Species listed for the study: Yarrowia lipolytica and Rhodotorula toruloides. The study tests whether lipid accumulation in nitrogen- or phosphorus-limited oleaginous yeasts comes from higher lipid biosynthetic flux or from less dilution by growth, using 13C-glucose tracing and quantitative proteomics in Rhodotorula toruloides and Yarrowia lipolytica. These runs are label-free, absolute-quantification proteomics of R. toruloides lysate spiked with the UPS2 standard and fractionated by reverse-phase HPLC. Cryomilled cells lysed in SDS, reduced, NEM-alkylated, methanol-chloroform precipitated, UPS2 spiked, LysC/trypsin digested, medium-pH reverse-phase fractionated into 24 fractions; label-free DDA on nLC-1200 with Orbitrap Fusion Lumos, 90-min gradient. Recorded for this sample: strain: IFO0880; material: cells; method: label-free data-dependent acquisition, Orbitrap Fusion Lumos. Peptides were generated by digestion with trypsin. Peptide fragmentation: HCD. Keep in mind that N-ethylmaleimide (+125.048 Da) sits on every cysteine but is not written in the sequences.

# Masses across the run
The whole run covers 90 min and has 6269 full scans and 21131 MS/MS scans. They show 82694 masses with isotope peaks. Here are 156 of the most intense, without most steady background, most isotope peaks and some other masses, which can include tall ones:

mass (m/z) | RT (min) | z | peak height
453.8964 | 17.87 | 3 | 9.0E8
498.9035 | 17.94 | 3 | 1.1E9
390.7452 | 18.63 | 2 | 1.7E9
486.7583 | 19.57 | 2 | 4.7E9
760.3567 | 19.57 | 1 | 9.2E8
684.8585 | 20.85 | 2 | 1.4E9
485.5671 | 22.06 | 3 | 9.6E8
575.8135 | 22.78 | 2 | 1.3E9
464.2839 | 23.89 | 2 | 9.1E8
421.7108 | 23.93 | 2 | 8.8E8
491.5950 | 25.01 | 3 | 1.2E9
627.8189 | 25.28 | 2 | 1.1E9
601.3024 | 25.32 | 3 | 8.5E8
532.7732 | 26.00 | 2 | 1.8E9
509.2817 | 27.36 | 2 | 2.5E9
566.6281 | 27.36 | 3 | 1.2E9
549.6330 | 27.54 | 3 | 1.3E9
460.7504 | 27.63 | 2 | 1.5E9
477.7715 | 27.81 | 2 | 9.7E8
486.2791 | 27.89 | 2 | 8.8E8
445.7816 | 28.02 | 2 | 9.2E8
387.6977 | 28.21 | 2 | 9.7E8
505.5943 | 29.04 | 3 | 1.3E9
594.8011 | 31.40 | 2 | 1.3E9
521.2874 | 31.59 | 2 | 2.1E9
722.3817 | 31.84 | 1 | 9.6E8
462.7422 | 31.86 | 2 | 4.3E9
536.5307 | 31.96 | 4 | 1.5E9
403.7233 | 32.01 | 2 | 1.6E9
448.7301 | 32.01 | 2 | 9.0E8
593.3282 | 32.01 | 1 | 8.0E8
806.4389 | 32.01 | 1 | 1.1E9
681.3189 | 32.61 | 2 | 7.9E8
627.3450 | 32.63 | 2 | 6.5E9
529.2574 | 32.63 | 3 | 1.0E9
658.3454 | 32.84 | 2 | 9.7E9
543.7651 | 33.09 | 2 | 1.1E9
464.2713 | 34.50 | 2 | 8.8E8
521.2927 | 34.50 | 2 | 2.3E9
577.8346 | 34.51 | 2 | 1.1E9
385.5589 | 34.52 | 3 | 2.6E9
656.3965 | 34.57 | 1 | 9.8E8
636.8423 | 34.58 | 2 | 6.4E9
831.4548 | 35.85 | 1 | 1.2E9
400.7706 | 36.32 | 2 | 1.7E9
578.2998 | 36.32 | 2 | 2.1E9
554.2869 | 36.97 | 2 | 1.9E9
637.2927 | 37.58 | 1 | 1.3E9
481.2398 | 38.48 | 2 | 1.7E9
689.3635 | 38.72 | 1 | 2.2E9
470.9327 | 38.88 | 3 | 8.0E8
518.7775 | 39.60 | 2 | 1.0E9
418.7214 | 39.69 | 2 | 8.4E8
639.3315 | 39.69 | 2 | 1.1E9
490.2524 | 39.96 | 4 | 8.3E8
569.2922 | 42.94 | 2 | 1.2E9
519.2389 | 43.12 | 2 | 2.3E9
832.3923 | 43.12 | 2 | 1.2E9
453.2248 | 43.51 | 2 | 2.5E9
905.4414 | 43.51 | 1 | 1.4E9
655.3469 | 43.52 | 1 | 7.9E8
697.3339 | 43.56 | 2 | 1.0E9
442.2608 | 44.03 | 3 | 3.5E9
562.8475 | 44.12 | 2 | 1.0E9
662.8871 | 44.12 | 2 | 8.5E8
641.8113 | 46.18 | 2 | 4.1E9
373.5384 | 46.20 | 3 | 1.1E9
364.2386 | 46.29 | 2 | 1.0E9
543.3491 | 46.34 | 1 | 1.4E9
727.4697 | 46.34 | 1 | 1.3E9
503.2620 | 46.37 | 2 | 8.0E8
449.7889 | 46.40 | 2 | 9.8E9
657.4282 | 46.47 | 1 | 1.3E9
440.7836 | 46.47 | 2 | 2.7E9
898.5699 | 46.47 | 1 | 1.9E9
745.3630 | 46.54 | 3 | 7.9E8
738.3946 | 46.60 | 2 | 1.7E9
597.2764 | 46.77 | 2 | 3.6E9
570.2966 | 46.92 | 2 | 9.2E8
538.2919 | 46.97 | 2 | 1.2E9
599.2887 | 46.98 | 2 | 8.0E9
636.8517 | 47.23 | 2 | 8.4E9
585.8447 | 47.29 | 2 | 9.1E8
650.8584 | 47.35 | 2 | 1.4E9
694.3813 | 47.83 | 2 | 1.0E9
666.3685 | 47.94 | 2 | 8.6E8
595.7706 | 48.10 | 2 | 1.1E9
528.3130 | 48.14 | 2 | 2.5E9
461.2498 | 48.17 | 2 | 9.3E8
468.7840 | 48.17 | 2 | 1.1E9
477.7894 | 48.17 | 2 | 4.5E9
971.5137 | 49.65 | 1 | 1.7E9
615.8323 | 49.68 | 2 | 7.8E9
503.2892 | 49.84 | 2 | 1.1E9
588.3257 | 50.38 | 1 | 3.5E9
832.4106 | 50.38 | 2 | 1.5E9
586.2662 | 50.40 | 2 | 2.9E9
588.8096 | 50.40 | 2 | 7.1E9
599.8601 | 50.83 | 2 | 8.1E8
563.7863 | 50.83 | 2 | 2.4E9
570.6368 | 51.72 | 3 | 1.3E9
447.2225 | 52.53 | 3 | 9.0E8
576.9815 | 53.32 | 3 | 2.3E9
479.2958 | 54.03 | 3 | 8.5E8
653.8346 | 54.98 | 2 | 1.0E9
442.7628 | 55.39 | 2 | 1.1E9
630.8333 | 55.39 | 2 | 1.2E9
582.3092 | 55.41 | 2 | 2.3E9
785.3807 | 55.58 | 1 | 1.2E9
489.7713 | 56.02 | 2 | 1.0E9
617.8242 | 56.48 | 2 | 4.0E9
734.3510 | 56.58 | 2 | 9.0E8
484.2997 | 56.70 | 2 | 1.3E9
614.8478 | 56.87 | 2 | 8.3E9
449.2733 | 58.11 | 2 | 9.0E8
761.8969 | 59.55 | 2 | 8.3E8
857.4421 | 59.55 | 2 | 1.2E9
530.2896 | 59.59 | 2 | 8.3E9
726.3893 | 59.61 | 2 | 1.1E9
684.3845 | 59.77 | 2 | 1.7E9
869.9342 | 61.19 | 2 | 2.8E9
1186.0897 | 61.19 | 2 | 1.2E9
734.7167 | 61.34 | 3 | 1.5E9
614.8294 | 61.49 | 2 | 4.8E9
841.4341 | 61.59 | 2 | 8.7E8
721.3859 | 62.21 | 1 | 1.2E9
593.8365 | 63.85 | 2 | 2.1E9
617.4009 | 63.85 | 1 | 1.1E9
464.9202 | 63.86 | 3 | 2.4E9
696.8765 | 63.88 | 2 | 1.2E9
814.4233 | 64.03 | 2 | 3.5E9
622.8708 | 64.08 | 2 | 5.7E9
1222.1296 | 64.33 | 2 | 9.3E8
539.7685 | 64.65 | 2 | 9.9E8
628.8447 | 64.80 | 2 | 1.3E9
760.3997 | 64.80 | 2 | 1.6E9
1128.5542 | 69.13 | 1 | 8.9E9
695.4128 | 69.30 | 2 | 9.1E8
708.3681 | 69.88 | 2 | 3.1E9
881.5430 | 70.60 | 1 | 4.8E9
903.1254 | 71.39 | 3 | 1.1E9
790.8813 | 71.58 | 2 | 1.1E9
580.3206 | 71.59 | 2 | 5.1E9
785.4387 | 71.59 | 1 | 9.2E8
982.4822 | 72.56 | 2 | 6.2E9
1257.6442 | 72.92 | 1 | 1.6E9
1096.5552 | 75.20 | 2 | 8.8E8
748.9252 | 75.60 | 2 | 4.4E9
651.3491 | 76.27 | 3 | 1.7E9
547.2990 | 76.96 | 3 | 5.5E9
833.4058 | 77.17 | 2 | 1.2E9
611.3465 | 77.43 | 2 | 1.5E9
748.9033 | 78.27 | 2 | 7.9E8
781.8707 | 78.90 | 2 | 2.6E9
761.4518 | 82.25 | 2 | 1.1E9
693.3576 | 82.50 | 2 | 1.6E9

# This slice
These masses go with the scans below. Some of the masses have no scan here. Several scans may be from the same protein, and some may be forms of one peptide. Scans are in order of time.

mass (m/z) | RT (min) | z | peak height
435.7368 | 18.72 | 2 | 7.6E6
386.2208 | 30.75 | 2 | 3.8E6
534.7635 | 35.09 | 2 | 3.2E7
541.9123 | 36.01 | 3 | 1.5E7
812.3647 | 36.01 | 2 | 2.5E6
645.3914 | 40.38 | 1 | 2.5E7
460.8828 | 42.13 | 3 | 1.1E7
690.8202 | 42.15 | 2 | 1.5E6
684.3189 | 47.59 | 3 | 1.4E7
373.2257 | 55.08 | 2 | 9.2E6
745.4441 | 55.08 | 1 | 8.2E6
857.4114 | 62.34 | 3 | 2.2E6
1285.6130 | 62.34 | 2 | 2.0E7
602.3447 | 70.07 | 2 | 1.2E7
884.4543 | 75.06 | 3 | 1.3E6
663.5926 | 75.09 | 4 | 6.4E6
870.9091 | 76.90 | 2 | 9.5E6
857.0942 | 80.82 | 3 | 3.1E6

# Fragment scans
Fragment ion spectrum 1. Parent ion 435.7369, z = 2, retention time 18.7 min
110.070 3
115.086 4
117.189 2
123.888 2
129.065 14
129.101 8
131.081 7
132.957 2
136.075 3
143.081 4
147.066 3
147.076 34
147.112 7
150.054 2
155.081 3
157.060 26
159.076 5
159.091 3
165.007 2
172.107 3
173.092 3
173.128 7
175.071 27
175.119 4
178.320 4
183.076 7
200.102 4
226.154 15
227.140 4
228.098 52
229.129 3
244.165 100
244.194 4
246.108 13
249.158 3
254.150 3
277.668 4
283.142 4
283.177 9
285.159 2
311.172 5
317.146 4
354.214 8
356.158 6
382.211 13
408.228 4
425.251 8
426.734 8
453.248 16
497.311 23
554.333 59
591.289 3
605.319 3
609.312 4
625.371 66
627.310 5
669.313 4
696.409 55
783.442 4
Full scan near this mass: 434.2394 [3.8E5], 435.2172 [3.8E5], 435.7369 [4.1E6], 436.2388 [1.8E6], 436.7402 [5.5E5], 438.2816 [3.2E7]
Peptide candidates:
1) SSAAGPGVPK | 99%
Protein: NADH dehydrogenase [ubiquinone] 1 alpha subcomplex subunit 4 (FGENESH: predicted gene_2.501, A0A0K3CE64)
Identified fragments: {"y1": 147.112, "y2": 244.165, "y5": 497.311, "y5++": 249.158, "y6": 554.333, "y6++": 277.668, "y7": 625.371, "y8": 696.409, "y9": 783.442, "b2": 175.071, "b3": 246.108, "b4": 317.146, "b8": 627.310, "y1-H2O": 129.101, "y2-H2O": 226.154, "y2-NH3": 227.140, "b2-H2O": 157.060, "b3-H2O": 228.098, "b5-H2O": 356.158, "a2": 147.076, "precursor-H2O++": 426.734, "AA-CO internal": 115.086, "AG internal": 129.065, "SA-CO internal": 131.081, "AA internal": 143.081, "GP internal": 155.081, "SA internal": 159.076, "AAG internal": 200.102, "PGV internal": 254.150, "AGPG internal": 283.142, "GPGV internal": 311.172}

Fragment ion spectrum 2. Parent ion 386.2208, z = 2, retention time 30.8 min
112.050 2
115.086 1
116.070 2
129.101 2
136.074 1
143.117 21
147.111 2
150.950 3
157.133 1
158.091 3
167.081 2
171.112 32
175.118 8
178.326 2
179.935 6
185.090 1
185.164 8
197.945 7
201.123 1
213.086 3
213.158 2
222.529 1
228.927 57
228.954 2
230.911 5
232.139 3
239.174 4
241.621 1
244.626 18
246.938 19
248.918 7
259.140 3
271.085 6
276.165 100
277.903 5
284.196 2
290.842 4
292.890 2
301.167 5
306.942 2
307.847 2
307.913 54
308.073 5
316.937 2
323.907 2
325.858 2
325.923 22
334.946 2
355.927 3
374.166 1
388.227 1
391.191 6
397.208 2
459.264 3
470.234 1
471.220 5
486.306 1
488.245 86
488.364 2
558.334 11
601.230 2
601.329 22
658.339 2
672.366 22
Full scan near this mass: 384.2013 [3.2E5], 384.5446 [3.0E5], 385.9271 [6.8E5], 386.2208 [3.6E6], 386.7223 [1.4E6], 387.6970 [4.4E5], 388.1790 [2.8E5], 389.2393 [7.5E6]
Peptide candidates:
1) VAIPDTR | 99%
Protein: Mitochondrial import inner membrane translocase subunit Tim21 (FGENESH: predicted gene_17.174, A0A0K3CSF6)
Identified fragments: {"y1": 175.118, "y2": 276.165, "y3": 391.191, "y4": 488.245, "y4++": 244.626, "y5": 601.329, "y5++": 301.167, "y6": 672.366, "b2": 171.112, "b3": 284.196, "y1-NH3": 158.091, "y2-NH3": 259.140, "y3-NH3": 374.166, "y4-H2O": 470.234, "y4-NH3": 471.220, "a2": 143.117, "PD-CO internal": 185.090, "PD internal": 213.086, "AIPD internal": 397.208}

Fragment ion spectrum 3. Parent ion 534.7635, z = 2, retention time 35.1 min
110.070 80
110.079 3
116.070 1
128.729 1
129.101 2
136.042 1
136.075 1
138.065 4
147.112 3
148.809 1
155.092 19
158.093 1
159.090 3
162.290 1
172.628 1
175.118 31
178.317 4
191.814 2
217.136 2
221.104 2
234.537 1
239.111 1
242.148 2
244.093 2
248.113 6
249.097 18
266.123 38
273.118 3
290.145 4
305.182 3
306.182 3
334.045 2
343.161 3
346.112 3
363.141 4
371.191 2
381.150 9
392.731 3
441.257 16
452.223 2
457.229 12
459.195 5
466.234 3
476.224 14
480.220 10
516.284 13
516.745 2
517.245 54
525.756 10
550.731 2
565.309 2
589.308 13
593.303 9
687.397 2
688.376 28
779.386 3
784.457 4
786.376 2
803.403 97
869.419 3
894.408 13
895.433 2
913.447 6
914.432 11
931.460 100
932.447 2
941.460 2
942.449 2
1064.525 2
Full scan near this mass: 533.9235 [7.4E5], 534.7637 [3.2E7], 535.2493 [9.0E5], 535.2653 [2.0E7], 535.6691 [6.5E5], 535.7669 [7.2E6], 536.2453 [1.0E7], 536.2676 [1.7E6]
Peptide candidates:
1) HQDVIWDR | 99%
Protein: NADH dehydrogenase [ubiquinone] 1 alpha subcomplex subunit 4 (FGENESH: predicted gene_2.501, A0A0K3CE64)
Identified fragments: {"y1": 175.118, "y2": 290.145, "y3": 476.224, "y4": 589.308, "y5": 688.376, "y6": 803.403, "y7": 931.460, "y7++": 466.234, "b2": 266.123, "b3": 381.150, "b4": 480.220, "b5": 593.303, "b6": 779.386, "b7": 894.408, "y1-NH3": 158.093, "y2-NH3": 273.118, "y3-NH3": 459.195, "y6-NH3": 786.376, "y7-H2O": 913.447, "y7-NH3": 914.432, "y7-H2O++": 457.229, "b2-H2O": 248.113, "b2-NH3": 249.097, "b3-H2O": 363.141, "a4": 452.223, "a5": 565.309, "precursor-H2O++": 525.756, "QD internal": 244.093, "QDV internal": 343.161, "immonium H": 110.070, "immonium W": 159.090}

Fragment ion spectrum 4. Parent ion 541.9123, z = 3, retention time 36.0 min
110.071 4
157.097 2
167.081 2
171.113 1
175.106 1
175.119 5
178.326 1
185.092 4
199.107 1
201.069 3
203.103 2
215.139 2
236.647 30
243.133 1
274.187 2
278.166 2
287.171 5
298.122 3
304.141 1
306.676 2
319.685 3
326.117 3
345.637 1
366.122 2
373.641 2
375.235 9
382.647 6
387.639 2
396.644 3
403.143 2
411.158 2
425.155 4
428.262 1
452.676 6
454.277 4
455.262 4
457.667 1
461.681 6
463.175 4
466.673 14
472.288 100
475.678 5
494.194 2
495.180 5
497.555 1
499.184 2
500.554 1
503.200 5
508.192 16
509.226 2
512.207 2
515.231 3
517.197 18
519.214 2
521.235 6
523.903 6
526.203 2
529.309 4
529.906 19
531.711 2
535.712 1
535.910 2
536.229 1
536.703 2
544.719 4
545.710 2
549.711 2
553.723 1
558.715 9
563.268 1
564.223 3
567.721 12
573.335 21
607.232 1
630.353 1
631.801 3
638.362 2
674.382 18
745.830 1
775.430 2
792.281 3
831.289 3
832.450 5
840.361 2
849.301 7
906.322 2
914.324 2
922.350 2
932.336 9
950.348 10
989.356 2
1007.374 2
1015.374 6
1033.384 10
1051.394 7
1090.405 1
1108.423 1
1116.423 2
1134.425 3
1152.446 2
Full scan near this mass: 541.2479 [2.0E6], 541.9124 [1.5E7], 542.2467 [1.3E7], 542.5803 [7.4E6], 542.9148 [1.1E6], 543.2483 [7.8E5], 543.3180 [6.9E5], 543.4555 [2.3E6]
Peptide candidates:
1) PCHTCGTTTPTVR | 99%
Protein: Smarcc1 protein (FGENESH: predicted gene_6.185, A0A0K3CFQ6)
Identified fragments: {"y1": 175.119, "y2": 274.187, "y3": 375.235, "y4": 472.288, "y4++": 236.647, "y5": 573.335, "y5++": 287.171, "y6": 674.382, "y7": 775.430, "y8": 832.450, "b2": 326.117, "b3": 463.175, "b4": 564.223, "b5": 792.281, "b5++": 396.644, "b6": 849.301, "b6++": 425.155, "b7": 950.348, "b7++": 475.678, "b8": 1051.394, "b8++": 526.203, "b9": 1152.446, "y4-H2O": 454.277, "y4-NH3": 455.262, "y5-H2O++": 278.166, "b5-H2O++": 387.639, "b6-H2O": 831.289, "b7-H2O": 932.336, "b7-H2O++": 466.673, "b8-H2O": 1033.384, "b8-H2O++": 517.197, "b9-H2O": 1134.425, "b9-H2O++": 567.721, "a2": 298.122, "a4": 536.229, "a7": 922.350, "precursor-H2O+++": 535.910, "TP-CO internal": 171.113, "TT-CO internal": 175.106, "TT-H2O internal": 185.092, "TP internal": 199.107, "TT internal": 203.103, "CH internal": 366.122, "immonium H": 110.071}

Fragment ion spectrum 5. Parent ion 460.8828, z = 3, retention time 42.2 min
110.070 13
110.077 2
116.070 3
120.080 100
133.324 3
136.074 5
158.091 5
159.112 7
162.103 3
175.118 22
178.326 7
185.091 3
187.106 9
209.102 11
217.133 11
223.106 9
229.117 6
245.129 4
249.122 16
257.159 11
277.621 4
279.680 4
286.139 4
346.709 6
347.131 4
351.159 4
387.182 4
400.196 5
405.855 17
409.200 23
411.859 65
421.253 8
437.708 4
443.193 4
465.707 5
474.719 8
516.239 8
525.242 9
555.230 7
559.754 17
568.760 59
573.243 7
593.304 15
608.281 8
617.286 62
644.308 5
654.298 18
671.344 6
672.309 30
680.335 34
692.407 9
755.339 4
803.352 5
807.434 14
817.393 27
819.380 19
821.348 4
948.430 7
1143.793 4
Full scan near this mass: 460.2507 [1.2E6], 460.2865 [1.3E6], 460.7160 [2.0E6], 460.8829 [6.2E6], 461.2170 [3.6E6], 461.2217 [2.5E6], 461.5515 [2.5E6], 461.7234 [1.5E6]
Peptide candidates:
1) FPSTMHSGDFVR | 99%
Protein: Smarcc1 protein (FGENESH: predicted gene_6.185, A0A0K3CFQ6)
Identified fragments: {"y1": 175.118, "y3": 421.253, "y5": 593.304, "y6": 680.335, "y7": 817.393, "y7++": 409.200, "y8": 948.430, "y8++": 474.719, "y9++": 525.242, "y10++": 568.760, "y11++": 617.286, "y11+++": 411.859, "b2": 245.129, "b6++": 351.159, "y1-NH3": 158.091, "y2-NH3": 257.159, "y7-H2O++": 400.196, "y9-H2O++": 516.239, "y10-H2O++": 559.754, "y11-H2O++": 608.281, "a2": 217.133, "PS internal": 185.091, "PST internal": 286.139, "immonium H": 110.070, "immonium F": 120.080}

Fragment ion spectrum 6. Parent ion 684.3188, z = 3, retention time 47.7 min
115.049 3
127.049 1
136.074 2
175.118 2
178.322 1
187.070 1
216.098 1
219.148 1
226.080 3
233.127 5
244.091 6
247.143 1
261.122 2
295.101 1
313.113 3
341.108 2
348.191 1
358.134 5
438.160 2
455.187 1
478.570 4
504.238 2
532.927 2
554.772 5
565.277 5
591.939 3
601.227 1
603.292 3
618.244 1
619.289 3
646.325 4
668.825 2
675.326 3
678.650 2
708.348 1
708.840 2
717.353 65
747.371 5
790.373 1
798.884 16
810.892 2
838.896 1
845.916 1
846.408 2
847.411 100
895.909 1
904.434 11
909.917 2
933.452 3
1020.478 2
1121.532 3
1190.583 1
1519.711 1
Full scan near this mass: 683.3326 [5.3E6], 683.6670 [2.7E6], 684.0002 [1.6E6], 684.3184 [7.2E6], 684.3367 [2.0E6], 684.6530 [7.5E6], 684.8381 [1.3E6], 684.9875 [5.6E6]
Peptide candidates:
1) GGENPYPVEGIYRDEAER | 99%
Protein: Pol II transcription elongation factor (FGENESH: predicted gene_2.220, A0A0K3C9I1)
Identified fragments: {"y1": 175.118, "y4": 504.238, "y9++": 554.772, "y10++": 619.289, "y11++": 668.825, "y12++": 717.353, "y13++": 798.884, "y14++": 847.411, "y15++": 904.434, "y15+++": 603.292, "b2": 115.049, "b3": 244.091, "b4": 358.134, "b5": 455.187, "b6": 618.244, "y12-H2O++": 708.348, "y12-NH3++": 708.840, "y13-NH3++": 790.373, "y15-NH3++": 895.909, "b3-H2O": 226.080, "b4-NH3": 341.108, "b5-NH3": 438.160, "b6-NH3": 601.227, "a3": 216.098, "precursor-NH3+++": 678.650, "GE internal": 187.070, "PY-CO internal": 233.127, "PY internal": 261.122, "immonium Y": 136.074}

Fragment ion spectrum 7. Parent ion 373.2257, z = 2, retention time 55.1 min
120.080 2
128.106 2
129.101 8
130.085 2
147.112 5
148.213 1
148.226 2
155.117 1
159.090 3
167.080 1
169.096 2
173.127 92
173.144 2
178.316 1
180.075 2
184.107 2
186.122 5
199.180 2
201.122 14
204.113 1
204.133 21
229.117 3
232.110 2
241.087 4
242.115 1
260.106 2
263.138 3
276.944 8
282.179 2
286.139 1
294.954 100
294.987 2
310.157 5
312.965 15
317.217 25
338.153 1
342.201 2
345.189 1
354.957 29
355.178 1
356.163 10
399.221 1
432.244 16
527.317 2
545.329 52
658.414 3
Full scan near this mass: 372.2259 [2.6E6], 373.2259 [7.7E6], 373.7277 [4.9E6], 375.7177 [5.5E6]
Peptide candidates:
1) SLLDLGK | 95%
Protein: Selenoprotein O (FGENESH: predicted gene_1.331, A0A0K3C7L9)
Identified fragments: {"y1": 147.112, "y2": 204.133, "y3": 317.217, "y4": 432.244, "y5": 545.329, "y6": 658.414, "b2": 201.122, "y1-H2O": 129.101, "y1-NH3": 130.085, "y2-H2O": 186.122, "y5-H2O": 527.317, "a2": 173.127, "LD internal": 229.117, "DLG internal": 286.139, "LLD internal": 342.201, "LDLG internal": 399.221}

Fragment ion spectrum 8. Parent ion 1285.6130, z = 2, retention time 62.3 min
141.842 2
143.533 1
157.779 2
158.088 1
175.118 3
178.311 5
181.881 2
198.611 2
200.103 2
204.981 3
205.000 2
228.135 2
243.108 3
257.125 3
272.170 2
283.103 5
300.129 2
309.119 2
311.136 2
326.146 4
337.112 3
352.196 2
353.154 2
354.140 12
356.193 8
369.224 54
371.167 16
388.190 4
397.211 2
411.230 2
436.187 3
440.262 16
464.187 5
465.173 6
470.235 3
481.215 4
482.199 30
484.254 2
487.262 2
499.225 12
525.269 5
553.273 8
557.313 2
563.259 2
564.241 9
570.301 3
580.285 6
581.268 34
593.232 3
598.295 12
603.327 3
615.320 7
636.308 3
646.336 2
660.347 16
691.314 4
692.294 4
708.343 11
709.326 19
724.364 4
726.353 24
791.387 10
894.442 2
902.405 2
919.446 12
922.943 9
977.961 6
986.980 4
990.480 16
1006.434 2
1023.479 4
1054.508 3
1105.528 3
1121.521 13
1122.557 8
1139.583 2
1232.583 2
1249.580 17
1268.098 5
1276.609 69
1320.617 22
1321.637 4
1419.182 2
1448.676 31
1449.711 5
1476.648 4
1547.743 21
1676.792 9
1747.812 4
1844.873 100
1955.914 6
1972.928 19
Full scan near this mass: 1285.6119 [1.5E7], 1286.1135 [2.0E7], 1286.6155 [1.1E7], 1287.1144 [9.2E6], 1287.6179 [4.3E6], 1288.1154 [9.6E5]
Peptide candidates:
1) QNGAQVQPAEVQAQMAQMGYAPPR | 99%
Protein: Smarcc1 protein (FGENESH: predicted gene_6.185, A0A0K3CFQ6)
Identified fragments: {"y1": 175.118, "y2": 272.170, "y3": 369.224, "y4": 440.262, "y5": 603.327, "y6": 660.347, "y7": 791.387, "y8": 919.446, "y9": 990.480, "y10": 1121.521, "y11": 1249.580, "y12": 1320.617, "y13": 1448.676, "y14": 1547.743, "y15": 1676.792, "y16": 1747.812, "y17": 1844.873, "y17++": 922.943, "y18": 1972.928, "y18++": 986.980, "b2": 243.108, "b3": 300.129, "b4": 371.167, "b5": 499.225, "b6": 598.295, "b7": 726.353, "b9": 894.442, "b10": 1023.479, "b11": 1122.557, "b13": 1321.637, "b14": 1449.711, "y3-NH3": 352.196, "y18-NH3": 1955.914, "y18-H2O++": 977.961, "b3-NH3": 283.103, "b4-H2O": 353.154, "b4-NH3": 354.140, "b5-H2O": 481.215, "b5-NH3": 482.199, "b6-H2O": 580.285, "b6-NH3": 581.268, "b7-H2O": 708.343, "b7-NH3": 709.326, "b11-NH3": 1105.528, "a6": 570.301, "precursor-H2O++": 1276.609, "AQ internal": 200.103, "QV internal": 228.135, "GAQ internal": 257.125, "QVQ internal": 356.193, "PAEVQ internal": 525.269}

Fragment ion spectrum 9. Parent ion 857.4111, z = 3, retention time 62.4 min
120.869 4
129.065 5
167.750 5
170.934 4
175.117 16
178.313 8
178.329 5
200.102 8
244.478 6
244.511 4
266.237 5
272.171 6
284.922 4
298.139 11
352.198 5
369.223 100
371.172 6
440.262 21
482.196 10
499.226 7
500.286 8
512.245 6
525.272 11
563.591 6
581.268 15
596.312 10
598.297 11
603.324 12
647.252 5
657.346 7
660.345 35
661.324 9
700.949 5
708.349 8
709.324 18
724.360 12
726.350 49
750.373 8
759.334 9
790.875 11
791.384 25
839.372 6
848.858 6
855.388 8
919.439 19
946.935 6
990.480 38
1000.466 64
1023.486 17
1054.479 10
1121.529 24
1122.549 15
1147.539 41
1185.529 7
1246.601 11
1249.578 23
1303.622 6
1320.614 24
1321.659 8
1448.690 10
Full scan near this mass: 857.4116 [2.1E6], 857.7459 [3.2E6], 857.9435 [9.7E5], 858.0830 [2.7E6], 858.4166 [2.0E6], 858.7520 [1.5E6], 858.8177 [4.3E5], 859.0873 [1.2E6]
Same neutral mass as scan 8, in a different charge state and at about the same time. Shared peaks include that scan's y6, y7, y8, y9, y10, y11, y12 and y13.
Peptide candidates:
1) QNGAQVQPAEVQAQMAQMGYAPPR | 99%
Protein: Smarcc1 protein (FGENESH: predicted gene_6.185, A0A0K3CFQ6)
Identified fragments: {"y1": 175.117, "y2": 272.171, "y3": 369.223, "y4": 440.262, "y5": 603.324, "y6": 660.345, "y7": 791.384, "y8": 919.439, "y9": 990.480, "y10": 1121.529, "y11": 1249.578, "y12": 1320.614, "y13": 1448.690, "b4": 371.172, "b5": 499.226, "b6": 598.297, "b7": 726.350, "b10": 1023.486, "b11": 1122.549, "b13": 1321.659, "y3-NH3": 352.198, "b5-NH3": 482.196, "b6-NH3": 581.268, "b7-H2O": 708.349, "b7-NH3": 709.324, "b13-H2O": 1303.622, "GA internal": 129.065, "AQ internal": 200.102, "PAE internal": 298.139}

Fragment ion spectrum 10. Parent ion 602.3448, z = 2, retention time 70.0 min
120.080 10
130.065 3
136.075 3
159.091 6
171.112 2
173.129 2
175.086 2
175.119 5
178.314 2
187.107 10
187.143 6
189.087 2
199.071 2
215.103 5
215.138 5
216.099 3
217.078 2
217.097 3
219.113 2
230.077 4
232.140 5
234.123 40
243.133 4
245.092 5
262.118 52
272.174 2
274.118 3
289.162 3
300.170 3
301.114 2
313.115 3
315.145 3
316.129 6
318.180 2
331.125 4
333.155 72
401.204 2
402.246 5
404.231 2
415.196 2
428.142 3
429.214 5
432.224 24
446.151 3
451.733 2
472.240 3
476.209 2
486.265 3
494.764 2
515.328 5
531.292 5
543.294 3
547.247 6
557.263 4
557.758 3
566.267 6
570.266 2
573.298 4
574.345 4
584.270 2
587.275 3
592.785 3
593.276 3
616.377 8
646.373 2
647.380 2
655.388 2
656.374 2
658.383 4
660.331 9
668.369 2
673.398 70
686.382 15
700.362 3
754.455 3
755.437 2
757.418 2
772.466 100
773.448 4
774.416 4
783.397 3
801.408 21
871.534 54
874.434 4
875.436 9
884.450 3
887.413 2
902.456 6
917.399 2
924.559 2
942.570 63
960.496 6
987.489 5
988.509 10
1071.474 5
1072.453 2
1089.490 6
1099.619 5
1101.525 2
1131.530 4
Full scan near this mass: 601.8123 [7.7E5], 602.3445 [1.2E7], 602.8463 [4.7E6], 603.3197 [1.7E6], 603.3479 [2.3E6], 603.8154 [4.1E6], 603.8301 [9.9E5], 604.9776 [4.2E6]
Peptide candidates:
1) NFAVVGTILNR | 99%
Protein: Putative ATP binding protein (AAT19DRAFT_8944, A0A2T0AIP2)
Identified fragments: {"y1": 175.119, "y2": 289.162, "y3": 402.246, "y4": 515.328, "y5": 616.377, "y6": 673.398, "y7": 772.466, "y8": 871.534, "y9": 942.570, "b2": 262.118, "b3": 333.155, "b4": 432.224, "b5": 531.292, "y6-H2O": 655.388, "y6-NH3": 656.374, "y7-H2O": 754.455, "y7-NH3": 755.437, "y9-H2O": 924.559, "b2-NH3": 245.092, "b3-H2O": 315.145, "b3-NH3": 316.129, "b4-NH3": 415.196, "a2": 234.123, "a4": 404.231, "AV internal": 171.112, "TI-CO internal": 187.143, "TI internal": 215.138, "FA internal": 219.113, "FAV internal": 318.180, "immonium F": 120.080}

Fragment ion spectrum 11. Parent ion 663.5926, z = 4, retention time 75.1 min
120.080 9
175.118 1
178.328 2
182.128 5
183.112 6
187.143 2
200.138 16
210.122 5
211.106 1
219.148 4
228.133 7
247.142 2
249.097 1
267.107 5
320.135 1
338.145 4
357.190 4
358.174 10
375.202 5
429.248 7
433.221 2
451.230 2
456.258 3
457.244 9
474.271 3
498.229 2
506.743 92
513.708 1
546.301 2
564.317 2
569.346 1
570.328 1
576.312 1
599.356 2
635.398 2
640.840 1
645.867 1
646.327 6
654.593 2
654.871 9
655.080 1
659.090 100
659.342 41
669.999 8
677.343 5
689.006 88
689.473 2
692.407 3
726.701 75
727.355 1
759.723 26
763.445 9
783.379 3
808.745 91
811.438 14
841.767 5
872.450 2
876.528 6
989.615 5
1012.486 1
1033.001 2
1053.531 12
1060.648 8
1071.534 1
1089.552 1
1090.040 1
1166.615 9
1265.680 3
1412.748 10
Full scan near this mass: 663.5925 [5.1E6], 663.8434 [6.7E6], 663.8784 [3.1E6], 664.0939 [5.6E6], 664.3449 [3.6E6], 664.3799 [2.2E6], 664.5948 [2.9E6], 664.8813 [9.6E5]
Peptide candidates:
1) QVFVIGATNRPDILDPAMCRPGR | 99%
Protein: RHTO0S02e10418g1_1 (RHTO0S_02e10418g, A0A061ANZ6)
Identified fragments: {"y1": 175.118, "y8": 1012.486, "y8++": 506.743, "y11++": 677.343, "y13++": 783.379, "y16+++": 646.327, "y17+++": 669.999, "y18++": 1033.001, "y18+++": 689.006, "y19++": 1089.552, "y19+++": 726.701, "y20+++": 759.723, "y21+++": 808.745, "y22+++": 841.767, "b2": 228.133, "b3": 375.202, "b4": 474.271, "y8-NH3++": 498.229, "b2-H2O": 210.122, "b2-NH3": 211.106, "b3-H2O": 357.190, "b3-NH3": 358.174, "b4-H2O": 456.258, "b4-NH3": 457.244, "b5-H2O": 569.346, "b5-NH3": 570.328, "b11-NH3": 1166.615, "b12-H2O++": 640.840, "b15-H2O++": 811.438, "a2": 200.138, "precursor-H2O++++": 659.090, "precursor-NH3++++": 659.342, "VF-CO internal": 219.148, "VF internal": 247.142, "immonium F": 120.080}

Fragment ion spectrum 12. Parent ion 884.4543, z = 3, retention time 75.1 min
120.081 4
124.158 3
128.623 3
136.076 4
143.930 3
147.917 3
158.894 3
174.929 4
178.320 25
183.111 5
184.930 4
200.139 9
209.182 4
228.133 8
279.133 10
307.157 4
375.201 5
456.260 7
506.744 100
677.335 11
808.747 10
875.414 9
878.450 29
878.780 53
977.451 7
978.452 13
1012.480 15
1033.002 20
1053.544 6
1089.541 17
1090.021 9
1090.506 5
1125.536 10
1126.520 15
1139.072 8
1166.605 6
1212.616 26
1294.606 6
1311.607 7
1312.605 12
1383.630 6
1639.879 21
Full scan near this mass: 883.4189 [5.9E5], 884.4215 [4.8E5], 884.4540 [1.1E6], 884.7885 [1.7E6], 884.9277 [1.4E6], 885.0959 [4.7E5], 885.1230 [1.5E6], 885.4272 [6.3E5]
Same neutral mass as scan 11, at another charge and at about the same time. Shared peaks include that scan's b2, b3, y8, y8++, y11++, y18++, y19++ and y21+++.
Peptide candidates:
1) QVFVIGATNRPDILDPAMCRPGR | 90%
Protein: RHTO0S02e10418g1_1 (RHTO0S_02e10418g, A0A061ANZ6)
Identified fragments: {"y8": 1012.480, "y8++": 506.744, "y11++": 677.335, "y18++": 1033.002, "y19++": 1089.541, "y20++": 1139.072, "y21++": 1212.616, "y21+++": 808.747, "b2": 228.133, "b3": 375.201, "b15": 1639.879, "b4-H2O": 456.260, "a2": 200.139, "precursor-H2O+++": 878.450, "precursor-NH3+++": 878.780, "immonium F": 120.081}

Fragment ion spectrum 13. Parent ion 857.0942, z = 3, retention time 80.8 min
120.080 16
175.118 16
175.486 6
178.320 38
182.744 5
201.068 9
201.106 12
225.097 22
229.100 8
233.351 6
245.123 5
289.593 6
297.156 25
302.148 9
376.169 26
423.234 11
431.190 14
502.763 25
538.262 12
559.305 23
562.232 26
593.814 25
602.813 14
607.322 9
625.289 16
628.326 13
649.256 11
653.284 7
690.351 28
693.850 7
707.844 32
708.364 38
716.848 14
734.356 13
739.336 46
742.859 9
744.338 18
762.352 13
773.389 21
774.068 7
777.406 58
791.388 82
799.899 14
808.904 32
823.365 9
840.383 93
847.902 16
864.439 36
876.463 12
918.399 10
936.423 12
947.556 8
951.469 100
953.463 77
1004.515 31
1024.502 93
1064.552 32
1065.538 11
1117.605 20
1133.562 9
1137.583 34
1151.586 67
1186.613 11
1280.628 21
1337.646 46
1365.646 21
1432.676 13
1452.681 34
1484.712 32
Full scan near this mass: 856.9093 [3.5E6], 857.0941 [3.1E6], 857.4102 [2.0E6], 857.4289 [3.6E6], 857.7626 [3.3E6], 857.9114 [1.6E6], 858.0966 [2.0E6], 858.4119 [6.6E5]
Peptide candidates:
1) SHPTALTPAQLSCIALTNSDFTR | 99%
Protein: RHTO0S02e10418g1_1 (RHTO0S_02e10418g, A0A061ANZ6)
Identified fragments: {"y1": 175.118, "y3": 423.234, "y4": 538.262, "y5": 625.289, "y6": 739.336, "y7": 840.383, "y8": 953.463, "y9": 1024.502, "y10": 1137.583, "y11": 1365.646, "y12": 1452.681, "b2": 225.097, "b6": 607.322, "b7": 708.364, "b9": 876.463, "b10": 1004.515, "b10++": 502.763, "b11": 1117.605, "b11++": 559.305, "b12++": 602.813, "b13": 1432.676, "b13++": 716.848, "b14++": 773.389, "b15++": 808.904, "y7-NH3": 823.365, "y19-NH3++": 1065.538, "b7-H2O": 690.351, "b12-H2O": 1186.613, "b12-H2O++": 593.814, "b13-H2O++": 707.844, "b15-H2O++": 799.899, "PAQ internal": 297.156, "immonium F": 120.080}

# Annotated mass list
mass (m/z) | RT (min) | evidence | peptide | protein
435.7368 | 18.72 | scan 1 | SSAAGPGVPK | NADH dehydrogenase [ubiquinone] 1 alpha subcomplex subunit 4 (A0A0K3CE64)
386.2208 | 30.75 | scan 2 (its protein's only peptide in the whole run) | VAIPDTR | Mitochondrial import inner membrane translocase subunit Tim21 (A0A0K3CSF6) (rests on one peptide)
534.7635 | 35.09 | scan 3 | HQDVIWDR | NADH dehydrogenase [ubiquinone] 1 alpha subcomplex subunit 4 (A0A0K3CE64)
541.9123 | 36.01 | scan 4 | PCHTCGTTTPTVR | Smarcc1 protein (A0A0K3CFQ6)
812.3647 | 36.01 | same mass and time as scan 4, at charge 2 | PCHTCGTTTPTVR | Smarcc1 protein (A0A0K3CFQ6)
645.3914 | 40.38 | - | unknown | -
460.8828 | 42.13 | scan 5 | FPSTMHSGDFVR | Smarcc1 protein (A0A0K3CFQ6)
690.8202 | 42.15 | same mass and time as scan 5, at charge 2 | FPSTMHSGDFVR | Smarcc1 protein (A0A0K3CFQ6)
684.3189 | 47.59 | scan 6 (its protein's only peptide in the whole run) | GGENPYPVEGIYRDEAER | Pol II transcription elongation factor (A0A0K3C9I1) (rests on one peptide)
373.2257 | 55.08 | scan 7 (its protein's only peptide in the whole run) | SLLDLGK | Selenoprotein O (A0A0K3C7L9) (rests on one peptide)
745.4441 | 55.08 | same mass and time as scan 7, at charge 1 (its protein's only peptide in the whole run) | SLLDLGK | Selenoprotein O (A0A0K3C7L9) (rests on one peptide)
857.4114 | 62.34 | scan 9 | QNGAQVQPAEVQAQMAQMGYAPPR | Smarcc1 protein (A0A0K3CFQ6)
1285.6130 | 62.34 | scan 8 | QNGAQVQPAEVQAQMAQMGYAPPR | Smarcc1 protein (A0A0K3CFQ6)
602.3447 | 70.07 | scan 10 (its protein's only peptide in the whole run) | NFAVVGTILNR | Putative ATP binding protein (A0A2T0AIP2) (rests on one peptide)
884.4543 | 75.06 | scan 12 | QVFVIGATNRPDILDPAMCRPGR | RHTO0S02e10418g1_1 (A0A061ANZ6)
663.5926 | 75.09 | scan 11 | QVFVIGATNRPDILDPAMCRPGR | RHTO0S02e10418g1_1 (A0A061ANZ6)
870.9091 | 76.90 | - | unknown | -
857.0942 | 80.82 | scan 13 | SHPTALTPAQLSCIALTNSDFTR | RHTO0S02e10418g1_1 (A0A061ANZ6)

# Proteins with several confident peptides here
- Scans 1 and 3: 2 peptides of NADH dehydrogenase [ubiquinone] 1 alpha subcomplex subunit 4 (FGENESH: predicted gene_2.501, A0A0K3CE64). These scans cover residues 21-30 and 65-72 of its 107 residues.
- Scans 4, 5, 8 and 9: 3 peptides of Smarcc1 protein (FGENESH: predicted gene_6.185, A0A0K3CFQ6). These scans cover residues 289-301, 323-334 and 599-622 of its 643 residues.
- Scans 11, 12 and 13: 2 peptides of RHTO0S02e10418g1_1 (RHTO0S_02e10418g, A0A061ANZ6). These scans cover residues 440-462 and 621-643 of its 793 residues.